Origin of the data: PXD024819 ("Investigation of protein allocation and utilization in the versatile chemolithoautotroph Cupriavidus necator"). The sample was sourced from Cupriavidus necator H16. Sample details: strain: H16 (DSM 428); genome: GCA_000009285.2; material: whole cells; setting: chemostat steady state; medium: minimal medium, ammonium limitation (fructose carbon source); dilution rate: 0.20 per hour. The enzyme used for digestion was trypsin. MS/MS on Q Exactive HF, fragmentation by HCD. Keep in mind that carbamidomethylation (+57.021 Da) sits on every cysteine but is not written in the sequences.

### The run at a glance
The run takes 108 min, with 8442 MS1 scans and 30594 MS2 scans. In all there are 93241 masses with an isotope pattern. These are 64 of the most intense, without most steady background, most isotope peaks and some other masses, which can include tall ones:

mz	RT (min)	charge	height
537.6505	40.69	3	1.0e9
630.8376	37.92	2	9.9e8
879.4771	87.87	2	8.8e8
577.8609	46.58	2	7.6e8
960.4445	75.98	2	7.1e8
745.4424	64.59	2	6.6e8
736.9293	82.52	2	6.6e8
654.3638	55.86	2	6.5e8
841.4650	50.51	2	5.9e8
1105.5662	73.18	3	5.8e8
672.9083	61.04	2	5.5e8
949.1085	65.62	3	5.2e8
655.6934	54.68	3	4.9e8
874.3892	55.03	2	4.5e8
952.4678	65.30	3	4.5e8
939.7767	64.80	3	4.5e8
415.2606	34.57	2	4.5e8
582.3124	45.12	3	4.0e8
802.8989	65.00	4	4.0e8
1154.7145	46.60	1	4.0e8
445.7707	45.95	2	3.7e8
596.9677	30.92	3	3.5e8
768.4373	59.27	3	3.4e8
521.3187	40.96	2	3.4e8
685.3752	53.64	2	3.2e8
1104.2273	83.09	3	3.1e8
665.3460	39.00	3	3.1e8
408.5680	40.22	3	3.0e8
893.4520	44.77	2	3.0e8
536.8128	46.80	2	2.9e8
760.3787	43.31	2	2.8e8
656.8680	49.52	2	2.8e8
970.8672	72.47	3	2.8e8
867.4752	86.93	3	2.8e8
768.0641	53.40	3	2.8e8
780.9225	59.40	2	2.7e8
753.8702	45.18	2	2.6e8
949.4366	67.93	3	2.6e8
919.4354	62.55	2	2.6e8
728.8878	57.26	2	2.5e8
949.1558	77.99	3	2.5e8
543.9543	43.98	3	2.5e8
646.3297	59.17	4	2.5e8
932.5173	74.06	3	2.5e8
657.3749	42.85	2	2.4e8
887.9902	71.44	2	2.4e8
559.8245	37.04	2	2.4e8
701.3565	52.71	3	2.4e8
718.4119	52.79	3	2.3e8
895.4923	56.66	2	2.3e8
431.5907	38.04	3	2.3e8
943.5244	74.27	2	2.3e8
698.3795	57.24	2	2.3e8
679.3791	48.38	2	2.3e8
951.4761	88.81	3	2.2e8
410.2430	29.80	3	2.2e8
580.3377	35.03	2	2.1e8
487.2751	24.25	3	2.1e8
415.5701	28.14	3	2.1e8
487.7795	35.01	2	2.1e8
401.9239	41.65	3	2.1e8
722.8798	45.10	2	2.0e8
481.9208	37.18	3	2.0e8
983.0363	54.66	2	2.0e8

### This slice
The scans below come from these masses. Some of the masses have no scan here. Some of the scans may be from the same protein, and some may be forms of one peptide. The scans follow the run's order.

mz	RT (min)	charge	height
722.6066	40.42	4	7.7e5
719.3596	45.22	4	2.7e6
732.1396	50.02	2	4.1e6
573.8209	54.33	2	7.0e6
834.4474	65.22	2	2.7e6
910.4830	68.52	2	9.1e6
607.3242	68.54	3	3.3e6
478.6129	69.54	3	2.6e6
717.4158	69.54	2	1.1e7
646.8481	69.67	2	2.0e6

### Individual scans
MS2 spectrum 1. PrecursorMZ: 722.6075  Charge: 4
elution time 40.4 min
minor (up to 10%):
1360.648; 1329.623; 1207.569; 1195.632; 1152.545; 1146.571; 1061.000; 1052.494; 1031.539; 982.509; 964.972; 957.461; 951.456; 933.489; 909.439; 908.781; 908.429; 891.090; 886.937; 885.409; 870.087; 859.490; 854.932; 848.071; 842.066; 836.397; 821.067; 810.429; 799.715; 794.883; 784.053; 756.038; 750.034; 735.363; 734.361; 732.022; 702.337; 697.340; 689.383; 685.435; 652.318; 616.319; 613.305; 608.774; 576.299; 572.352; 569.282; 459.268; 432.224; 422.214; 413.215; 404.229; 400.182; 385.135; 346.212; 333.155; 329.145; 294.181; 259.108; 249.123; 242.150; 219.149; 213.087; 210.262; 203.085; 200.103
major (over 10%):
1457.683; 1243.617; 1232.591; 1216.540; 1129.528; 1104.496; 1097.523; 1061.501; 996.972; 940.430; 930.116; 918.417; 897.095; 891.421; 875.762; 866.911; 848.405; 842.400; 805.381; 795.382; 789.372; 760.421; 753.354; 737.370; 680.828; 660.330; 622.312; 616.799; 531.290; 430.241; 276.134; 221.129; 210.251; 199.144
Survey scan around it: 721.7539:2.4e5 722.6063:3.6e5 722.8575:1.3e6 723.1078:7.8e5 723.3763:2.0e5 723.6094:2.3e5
Assigned peaks: b2 = 199.14; internal-QL = 242.15; internal-FQ = 276.13; internal-FQG = 333.16; b3 = 346.21; y4-NH3 = 413.22; internal-QGVH = 422.21; y4 = 430.24; internal-VFQG = 432.22; b5 = 531.29; y10++ = 616.80; y11++ = 652.32; y6 = 660.33; y12++ = 680.83; y13++ = 737.37; y20+++ = 753.35; y7 = 789.37; y14++ = 794.88; y14++ 13C = 795.38; y22+++ = 805.38; y23+++ = 848.07; y23+++ 13C = 848.41; y16++ = 866.91; y24+++ = 897.10; y17-CH4SO++ = 908.43; y8 = 918.42; y25+++ = 930.12; y17++ = 940.43; y18-CH4SO++ = 964.97; y18++ = 996.97; y19-NH3++ = 1052.49; y19++ = 1061.00; y19++ 13C = 1061.50; y20-CH4SO++ = 1097.52; y9 = 1104.50; y20++ = 1129.53; y22++ = 1207.57; y10 = 1232.59; y12 = 1360.65
Best hit: VVFQGVHQLM[+15.9949]GSDIGAKWEEETPGTR
Assignment confidence: 0.99
Also possible: none close
Source protein: GTP-binding protein (E6A55_00990, A0AAE6DEN8)
Another precursor seems to contribute: AMPDGDVALSLNDK, charge 2, m/z 723.35; its peaks: b2 = 203.09; y5 = 576.30; y6 = 689.38; y7 = 760.42; y8 = 859.49; y10 = 1031.54; y11 = 1146.57; y12 = 1243.62

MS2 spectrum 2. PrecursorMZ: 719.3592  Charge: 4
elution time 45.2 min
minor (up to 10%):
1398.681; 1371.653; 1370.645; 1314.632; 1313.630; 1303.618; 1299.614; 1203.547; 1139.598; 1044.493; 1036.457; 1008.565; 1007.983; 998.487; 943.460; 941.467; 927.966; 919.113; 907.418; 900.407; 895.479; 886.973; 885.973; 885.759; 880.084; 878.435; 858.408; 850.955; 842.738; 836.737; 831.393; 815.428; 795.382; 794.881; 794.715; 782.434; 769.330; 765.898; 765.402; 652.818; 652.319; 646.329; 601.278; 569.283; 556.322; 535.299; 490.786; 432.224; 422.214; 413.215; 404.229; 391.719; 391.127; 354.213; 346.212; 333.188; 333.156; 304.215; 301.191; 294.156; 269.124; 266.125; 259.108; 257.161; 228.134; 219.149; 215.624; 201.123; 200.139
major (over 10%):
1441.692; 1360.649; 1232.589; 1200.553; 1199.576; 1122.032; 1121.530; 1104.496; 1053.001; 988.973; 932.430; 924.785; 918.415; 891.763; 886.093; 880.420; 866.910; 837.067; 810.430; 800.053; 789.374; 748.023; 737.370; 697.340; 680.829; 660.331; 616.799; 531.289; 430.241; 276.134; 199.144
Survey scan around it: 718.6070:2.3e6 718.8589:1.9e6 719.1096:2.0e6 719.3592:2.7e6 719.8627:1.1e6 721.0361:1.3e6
Assigned peaks: b2 = 199.14; internal-AK = 200.14; y4++ = 215.62; internal-GAK = 257.16; internal-HQ = 266.13; internal-FQ = 276.13; internal-GVH = 294.16; internal-FQG = 333.16; y3 = 333.19; b3 = 346.21; internal-MGSD = 391.13; y4-NH3 = 413.22; internal-QGVH = 422.21; y4 = 430.24; internal-VFQG = 432.22; b5 = 531.29; y10++ = 616.80; y11++ = 652.32; y11++ 13C = 652.82; y6 = 660.33; y12++ = 680.83; y13++ = 737.37; y20+++ = 748.02; y7 = 789.37; y14++ = 794.88; y14++ 13C = 795.38; y22+++ = 800.05; y23+++ = 842.74; y16++ = 866.91; y24+++ = 891.76; b8 = 895.48; y8-H2O = 900.41; y8 = 918.42; y25+++ = 924.79; y17++ = 932.43; y18++ = 988.97; b9 = 1008.57; y19-NH3++ = 1044.49; y19++ = 1053.00; y9 = 1104.50; y20++ = 1121.53; y20++ 13C = 1122.03; b10 = 1139.60; y22++ = 1199.58; y10 = 1232.59; y11 = 1303.62; y12 = 1360.65; b13 = 1398.68
Best hit: VVFQGVHQLMGSDIGAKWEEETPGTR as its M+3 isotope
Assignment confidence: 0.99
Also possible: none close
Source protein: GTP-binding protein (E6A55_00990, A0AAE6DEN8)

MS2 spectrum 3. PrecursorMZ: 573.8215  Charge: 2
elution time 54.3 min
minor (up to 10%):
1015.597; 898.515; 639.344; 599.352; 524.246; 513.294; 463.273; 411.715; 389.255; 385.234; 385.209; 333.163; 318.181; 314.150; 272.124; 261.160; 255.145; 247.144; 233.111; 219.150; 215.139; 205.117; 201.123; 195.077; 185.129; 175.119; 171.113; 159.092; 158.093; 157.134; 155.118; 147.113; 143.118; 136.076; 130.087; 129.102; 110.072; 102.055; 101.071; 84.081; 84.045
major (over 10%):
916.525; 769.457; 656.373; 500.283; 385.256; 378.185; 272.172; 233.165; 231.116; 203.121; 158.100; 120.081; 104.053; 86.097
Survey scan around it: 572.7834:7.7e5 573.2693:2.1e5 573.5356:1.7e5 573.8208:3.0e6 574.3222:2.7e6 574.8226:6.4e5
Assigned peaks: immonium L/I = 86.10; immonium M = 104.05; immonium F = 120.08; internal-IG-CO = 143.12; y1-NH3 = 158.09; internal-IG = 171.11; y1 = 175.12; a2 = 203.12; internal-VF-CO = 219.15; b2 = 231.12; internal-FI-CO = 233.17; internal-VF = 247.14; y2-NH3 = 255.15; internal-FI = 261.16; internal-GVD = 272.12; y2 = 272.17; internal-FIG = 318.18; b3 = 378.19; internal-IGVD = 385.21; y7++ = 385.23; y3 = 385.26; y4 = 500.28; y5 = 599.35; y6-NH3 = 639.34; y6 = 656.37; y7 = 769.46; y8-H2O = 898.52; y8 = 916.53; y9 = 1015.60
Best hit: MVFIGVDLPR
Assignment confidence: 0.99
Also possible: none close
Source protein: GTP-binding protein (E6A55_00990, A0AAE6DEN8)

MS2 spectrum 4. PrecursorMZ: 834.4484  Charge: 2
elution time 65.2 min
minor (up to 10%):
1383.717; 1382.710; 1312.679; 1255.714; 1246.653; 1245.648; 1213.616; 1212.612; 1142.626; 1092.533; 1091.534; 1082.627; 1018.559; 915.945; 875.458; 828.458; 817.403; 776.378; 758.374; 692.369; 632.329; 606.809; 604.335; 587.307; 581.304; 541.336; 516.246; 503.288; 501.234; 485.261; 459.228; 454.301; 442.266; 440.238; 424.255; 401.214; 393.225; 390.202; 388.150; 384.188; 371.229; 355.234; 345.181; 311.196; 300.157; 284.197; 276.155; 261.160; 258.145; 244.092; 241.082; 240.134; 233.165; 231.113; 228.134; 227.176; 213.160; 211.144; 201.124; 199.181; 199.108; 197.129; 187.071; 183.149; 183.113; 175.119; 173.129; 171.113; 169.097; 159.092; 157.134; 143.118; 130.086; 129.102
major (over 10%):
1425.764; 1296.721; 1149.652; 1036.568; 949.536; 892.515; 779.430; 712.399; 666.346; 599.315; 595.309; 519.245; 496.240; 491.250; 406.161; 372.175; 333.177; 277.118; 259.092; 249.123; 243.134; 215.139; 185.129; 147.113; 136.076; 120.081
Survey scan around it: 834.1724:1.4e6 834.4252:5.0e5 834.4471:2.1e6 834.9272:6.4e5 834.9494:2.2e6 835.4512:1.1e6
Assigned peaks: immonium F = 120.08; y1-H2O = 129.10; y1-NH3 = 130.09; immonium Y = 136.08; internal-GI-CO = 143.12; y1 = 147.11; internal-LA-CO = 157.13; internal-GI = 171.11; internal-LS-CO = 173.13; internal-LS-H2O = 183.11; internal-LA = 185.13; internal-GE = 187.07; internal-IL-CO = 199.18; internal-LS = 201.12; a2 = 215.14; internal-IL = 227.18; internal-FL-CO = 233.17; internal-EE-H2O = 241.08; b2 = 243.13; internal-EF-CO = 249.12; y2-H2O = 258.15; internal-EE = 259.09; internal-FL = 261.16; y2 = 276.16; internal-EF = 277.12; internal-GIL = 284.20; y3 = 333.18; internal-GILA = 355.23; internal-LSGI = 371.23; b3 = 372.18; internal-EEF-H2O = 388.15; internal-EFL = 390.20; internal-EEF = 406.16; a4 = 491.25; y4 = 496.24; b4-H2O = 501.23; b4 = 519.25; y5 = 595.31; a5 = 604.34; b5 = 632.33; y6 = 666.35; b7-H2O = 758.37; b7 = 776.38; y7 = 779.43; y8 = 892.52; y9 = 949.54; y10-H2O = 1018.56; y10 = 1036.57; y11 = 1149.65; y12 = 1296.72; y13 = 1425.76
Best hit: LEEFLSGILAVYGEK
Assignment confidence: 0.99
Also possible: none close
Source protein: GTP-binding protein (E6A55_00990, A0AAE6DEN8)

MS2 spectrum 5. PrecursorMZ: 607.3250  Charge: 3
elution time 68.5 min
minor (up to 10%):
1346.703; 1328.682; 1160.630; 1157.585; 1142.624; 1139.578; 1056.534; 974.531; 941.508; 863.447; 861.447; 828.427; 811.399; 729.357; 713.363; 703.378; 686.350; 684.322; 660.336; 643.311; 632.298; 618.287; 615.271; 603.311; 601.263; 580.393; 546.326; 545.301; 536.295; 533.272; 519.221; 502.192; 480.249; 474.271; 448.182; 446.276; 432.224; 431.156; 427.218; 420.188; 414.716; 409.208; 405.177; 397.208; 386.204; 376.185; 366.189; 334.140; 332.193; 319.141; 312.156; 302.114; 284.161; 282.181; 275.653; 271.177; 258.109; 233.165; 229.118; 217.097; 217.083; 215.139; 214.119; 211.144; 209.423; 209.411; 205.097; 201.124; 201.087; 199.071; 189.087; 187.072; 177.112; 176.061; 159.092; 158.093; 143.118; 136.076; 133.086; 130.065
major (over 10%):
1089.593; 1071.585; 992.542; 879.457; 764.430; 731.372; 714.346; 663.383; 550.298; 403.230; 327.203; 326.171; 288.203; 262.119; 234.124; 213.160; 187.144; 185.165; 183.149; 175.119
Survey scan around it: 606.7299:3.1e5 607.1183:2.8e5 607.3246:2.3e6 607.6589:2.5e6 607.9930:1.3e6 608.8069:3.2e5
Assigned peaks: y1-NH3 = 158.09; y1 = 175.12; internal-PI-CO = 183.15; a2 = 185.17; internal-GE = 187.07; internal-TI-CO = 187.14; internal-DT-CO = 189.09; internal-DT-H2O = 199.07; internal-EA = 201.09; internal-ID-CO = 201.12; internal-FG = 205.10; internal-PI = 211.14; b2 = 213.16; internal-VN = 214.12; internal-TI = 215.14; internal-DT = 217.08; internal-ID = 229.12; internal-NF-CO = 234.12; internal-GEA = 258.11; internal-NF = 262.12; y2-NH3 = 271.18; y4++ = 275.65; internal-API = 282.18; y2 = 288.20; internal-NFG = 319.14; internal-PID = 326.17; b3 = 327.20; y5++ = 332.19; internal-FGE = 334.14; internal-IFD = 376.19; y3-NH3 = 386.20; internal-APID = 397.21; y3 = 403.23; internal-FGEA = 405.18; internal-PIDT = 427.22; a4 = 446.28; internal-NFGE = 448.18; b4 = 474.27; y4-NH3 = 533.27; y9-H2O++ = 536.30; y9++ = 545.30; y4 = 550.30; b6-NH3 = 643.31; b6 = 660.34; y5 = 663.38; a7 = 703.38; b7-H2O = 713.36; b7-NH3 = 714.35; b7 = 731.37; y6 = 764.43; b8-NH3 = 811.40; b8 = 828.43; y7-H2O = 861.45; y7 = 879.46; b9 = 941.51; y8-H2O = 974.53; y8 = 992.54; b10 = 1056.53; y9-H2O = 1071.59; y9 = 1089.59; b11-H2O = 1139.58; y10-H2O = 1142.62; b11 = 1157.59; y10 = 1160.63; y12-H2O = 1328.68; y12 = 1346.70
Best hit: LVNFGEAPIDTIFDLR
Assignment confidence: 0.99
Also possible: none close
Source protein: GTP-binding protein (E6A55_00990, A0AAE6DEN8)

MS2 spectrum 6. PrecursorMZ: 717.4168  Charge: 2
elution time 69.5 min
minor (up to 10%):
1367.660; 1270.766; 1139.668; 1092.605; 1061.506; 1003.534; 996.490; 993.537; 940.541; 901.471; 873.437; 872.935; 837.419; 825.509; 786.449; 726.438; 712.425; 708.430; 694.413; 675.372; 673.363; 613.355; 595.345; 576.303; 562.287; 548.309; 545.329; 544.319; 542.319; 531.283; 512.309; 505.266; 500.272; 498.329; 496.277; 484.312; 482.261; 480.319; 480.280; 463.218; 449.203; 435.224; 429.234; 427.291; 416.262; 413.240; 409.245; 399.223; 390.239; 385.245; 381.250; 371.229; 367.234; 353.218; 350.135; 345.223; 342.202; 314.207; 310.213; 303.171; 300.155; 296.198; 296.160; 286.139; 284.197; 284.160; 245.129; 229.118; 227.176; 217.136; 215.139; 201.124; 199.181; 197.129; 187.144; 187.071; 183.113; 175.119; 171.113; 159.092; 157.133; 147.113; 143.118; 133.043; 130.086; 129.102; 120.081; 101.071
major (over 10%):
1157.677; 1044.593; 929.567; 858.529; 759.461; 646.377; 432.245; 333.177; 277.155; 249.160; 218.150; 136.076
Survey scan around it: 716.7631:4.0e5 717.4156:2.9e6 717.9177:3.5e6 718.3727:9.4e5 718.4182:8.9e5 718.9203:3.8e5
Assigned peaks: y1-H2O = 129.10; y1-NH3 = 130.09; immonium Y = 136.08; internal-AV-CO = 143.12; y1 = 147.11; internal-AV = 171.11; internal-DA = 187.07; internal-IT-CO = 187.14; internal-IT-H2O = 197.13; internal-LL-CO = 199.18; y2-NH3 = 201.12; internal-IT = 215.14; y2 = 218.15; internal-LL = 227.18; internal-LD = 229.12; a2 = 249.16; b2 = 277.16; internal-AVI = 284.20; internal-DAV = 286.14; internal-VIT-H2O = 296.20; internal-LDA = 300.16; internal-VIT = 314.21; y3 = 333.18; internal-LLD = 342.20; y7-H2O++ = 371.23; internal-AVIT = 385.25; b3 = 390.24; internal-LDAV = 399.22; internal-LLDA = 413.24; internal-VITL = 427.29; internal-TLVD = 429.23; y4 = 432.25; b4 = 505.27; y5 = 545.33; a5 = 548.31; b5 = 576.30; y6 = 646.38; b6 = 675.37; y7 = 759.46; y8 = 858.53; y9 = 929.57; y10 = 1044.59; y11-H2O = 1139.67; y11 = 1157.68; y12 = 1270.77
Best hit: YLLDAVITLVDAK
Assignment confidence: 0.99
Also possible: none close
Source protein: GTP-binding protein (E6A55_00990, A0AAE6DEN8)

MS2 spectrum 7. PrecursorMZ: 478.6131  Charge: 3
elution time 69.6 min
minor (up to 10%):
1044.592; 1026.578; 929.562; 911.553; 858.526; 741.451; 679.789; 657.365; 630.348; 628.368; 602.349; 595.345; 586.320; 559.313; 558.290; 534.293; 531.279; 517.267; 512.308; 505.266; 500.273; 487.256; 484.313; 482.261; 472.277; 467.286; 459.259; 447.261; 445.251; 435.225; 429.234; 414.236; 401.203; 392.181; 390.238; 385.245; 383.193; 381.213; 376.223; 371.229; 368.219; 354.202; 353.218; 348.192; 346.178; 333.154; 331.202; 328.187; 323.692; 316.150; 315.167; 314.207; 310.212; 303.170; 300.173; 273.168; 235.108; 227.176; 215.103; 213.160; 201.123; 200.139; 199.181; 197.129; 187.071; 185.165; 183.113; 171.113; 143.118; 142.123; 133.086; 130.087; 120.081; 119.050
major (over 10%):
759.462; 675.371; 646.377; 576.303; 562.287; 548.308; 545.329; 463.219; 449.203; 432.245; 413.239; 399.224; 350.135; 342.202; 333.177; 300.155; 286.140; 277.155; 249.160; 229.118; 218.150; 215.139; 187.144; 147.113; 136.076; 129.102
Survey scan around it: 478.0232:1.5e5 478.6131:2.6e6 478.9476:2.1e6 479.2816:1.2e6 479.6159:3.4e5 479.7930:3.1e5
Same neutral mass as scan 6, in a different charge state and at about the same time. Recurring here: that scan's y3, y4, y5, y6, y7, y8, y9 and y10.
Assigned peaks: y1-H2O = 129.10; y1-NH3 = 130.09; immonium Y = 136.08; internal-AV-CO = 143.12; y1 = 147.11; internal-AV = 171.11; internal-VI-CO = 185.17; internal-DA = 187.07; internal-IT-CO = 187.14; internal-IT-H2O = 197.13; internal-LL-CO = 199.18; y2-H2O = 200.14; y2-NH3 = 201.12; internal-VI = 213.16; internal-VD = 215.10; internal-IT = 215.14; y2 = 218.15; internal-LL = 227.18; internal-LD = 229.12; a2 = 249.16; y5++ = 273.17; b2 = 277.16; internal-DAV = 286.14; internal-LDA = 300.16; internal-VIT = 314.21; y3-H2O = 315.17; y3-NH3 = 316.15; y6++ = 323.69; internal-LVD = 328.19; y3 = 333.18; internal-LLD = 342.20; y7-H2O++ = 371.23; internal-AVIT = 385.25; b3 = 390.24; internal-LDAV = 399.22; internal-LLDA = 413.24; y4-H2O = 414.24; internal-TLVD = 429.23; y4 = 432.25; b4-H2O = 487.26; b4 = 505.27; y5 = 545.33; a5 = 548.31; b5-H2O = 558.29; b5 = 576.30; y6-H2O = 628.37; y6 = 646.38; b6-H2O = 657.37; b6 = 675.37; y7-H2O = 741.45; y7 = 759.46; y8 = 858.53; y9-H2O = 911.55; y9 = 929.56; y10-H2O = 1026.58; y10 = 1044.59
Best hit: YLLDAVITLVDAK
Assignment confidence: 0.99
Also possible: none close
Source protein: GTP-binding protein (E6A55_00990, A0AAE6DEN8)

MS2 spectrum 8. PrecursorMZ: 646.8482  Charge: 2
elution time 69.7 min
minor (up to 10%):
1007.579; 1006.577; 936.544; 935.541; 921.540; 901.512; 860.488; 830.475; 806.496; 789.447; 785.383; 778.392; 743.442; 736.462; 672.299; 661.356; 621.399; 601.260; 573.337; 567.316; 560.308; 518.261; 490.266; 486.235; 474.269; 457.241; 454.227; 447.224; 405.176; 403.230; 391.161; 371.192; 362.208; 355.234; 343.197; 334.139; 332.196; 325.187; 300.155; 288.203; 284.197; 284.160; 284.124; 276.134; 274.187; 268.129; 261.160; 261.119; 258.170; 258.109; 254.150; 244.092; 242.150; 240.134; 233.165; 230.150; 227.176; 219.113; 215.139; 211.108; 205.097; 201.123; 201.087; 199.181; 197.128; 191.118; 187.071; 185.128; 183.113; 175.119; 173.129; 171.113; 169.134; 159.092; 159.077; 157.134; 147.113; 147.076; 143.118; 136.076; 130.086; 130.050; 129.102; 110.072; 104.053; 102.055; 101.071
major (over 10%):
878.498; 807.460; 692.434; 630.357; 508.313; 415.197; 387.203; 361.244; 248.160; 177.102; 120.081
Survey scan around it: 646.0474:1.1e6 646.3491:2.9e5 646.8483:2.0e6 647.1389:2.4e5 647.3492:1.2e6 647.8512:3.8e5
Assigned peaks: immonium Q = 101.07; immonium F = 120.08; y1-H2O = 129.10; y1-NH3 = 130.09; y1 = 147.11; internal-AI-CO = 157.13; internal-AD-CO = 159.08; internal-GF-CO = 177.10; a2 = 183.11; internal-AI = 185.13; internal-AD = 187.07; internal-FA-CO = 191.12; internal-IT-H2O = 197.13; internal-GF = 205.10; b2 = 211.11; internal-IT = 215.14; internal-FA = 219.11; y2-H2O = 230.15; internal-IF-CO = 233.17; a3 = 240.13; y2 = 248.16; internal-ADA = 258.11; internal-IF = 261.16; b3 = 268.13; internal-GFA = 276.13; internal-DAI = 300.16; internal-AIF = 332.20; internal-FAD = 334.14; y3 = 361.24; internal-FIT = 362.21; internal-ADAI = 371.19; a4 = 387.20; internal-GFAD = 391.16; internal-FADA = 405.18; b4 = 415.20; internal-DAIF = 447.22; b5 = 486.24; y4 = 508.31; b6 = 601.26; y5 = 621.40; b7 = 672.30; y6 = 692.43; b8 = 785.38; y7-H2O = 789.45; y7 = 807.46; y8-H2O = 860.49; y8 = 878.50
Best hit: [-17.0265]-QVGFADAIFITK
Assignment confidence: 0.99
Also possible: none close
Source protein: GTP-binding protein (E6A55_00990, A0AAE6DEN8)

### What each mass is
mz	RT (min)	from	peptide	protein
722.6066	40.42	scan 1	VVFQGVHQLM[+15.9949]GSDIGAKWEEETPGTR	GTP-binding protein (A0AAE6DEN8)
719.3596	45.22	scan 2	VVFQGVHQLMGSDIGAKWEEETPGTR as its M+3 isotope	GTP-binding protein (A0AAE6DEN8)
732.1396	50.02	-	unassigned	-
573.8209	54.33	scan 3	MVFIGVDLPR	GTP-binding protein (A0AAE6DEN8)
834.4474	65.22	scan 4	LEEFLSGILAVYGEK	GTP-binding protein (A0AAE6DEN8)
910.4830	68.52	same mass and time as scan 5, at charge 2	LVNFGEAPIDTIFDLR	GTP-binding protein (A0AAE6DEN8)
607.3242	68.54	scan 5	LVNFGEAPIDTIFDLR	GTP-binding protein (A0AAE6DEN8)
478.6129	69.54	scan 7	YLLDAVITLVDAK	GTP-binding protein (A0AAE6DEN8)
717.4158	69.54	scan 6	YLLDAVITLVDAK	GTP-binding protein (A0AAE6DEN8)
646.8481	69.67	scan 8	[-17.0265]-QVGFADAIFITK	GTP-binding protein (A0AAE6DEN8)

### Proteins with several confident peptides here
- Scans 1, 2, 3, 4, 5, 6, 7 and 8: 6 peptides of GTP-binding protein (E6A55_00990, A0AAE6DEN8). These scans cover residues 123-135, 150-161, 188-203, 288-302 and 319-354 of its 366 residues.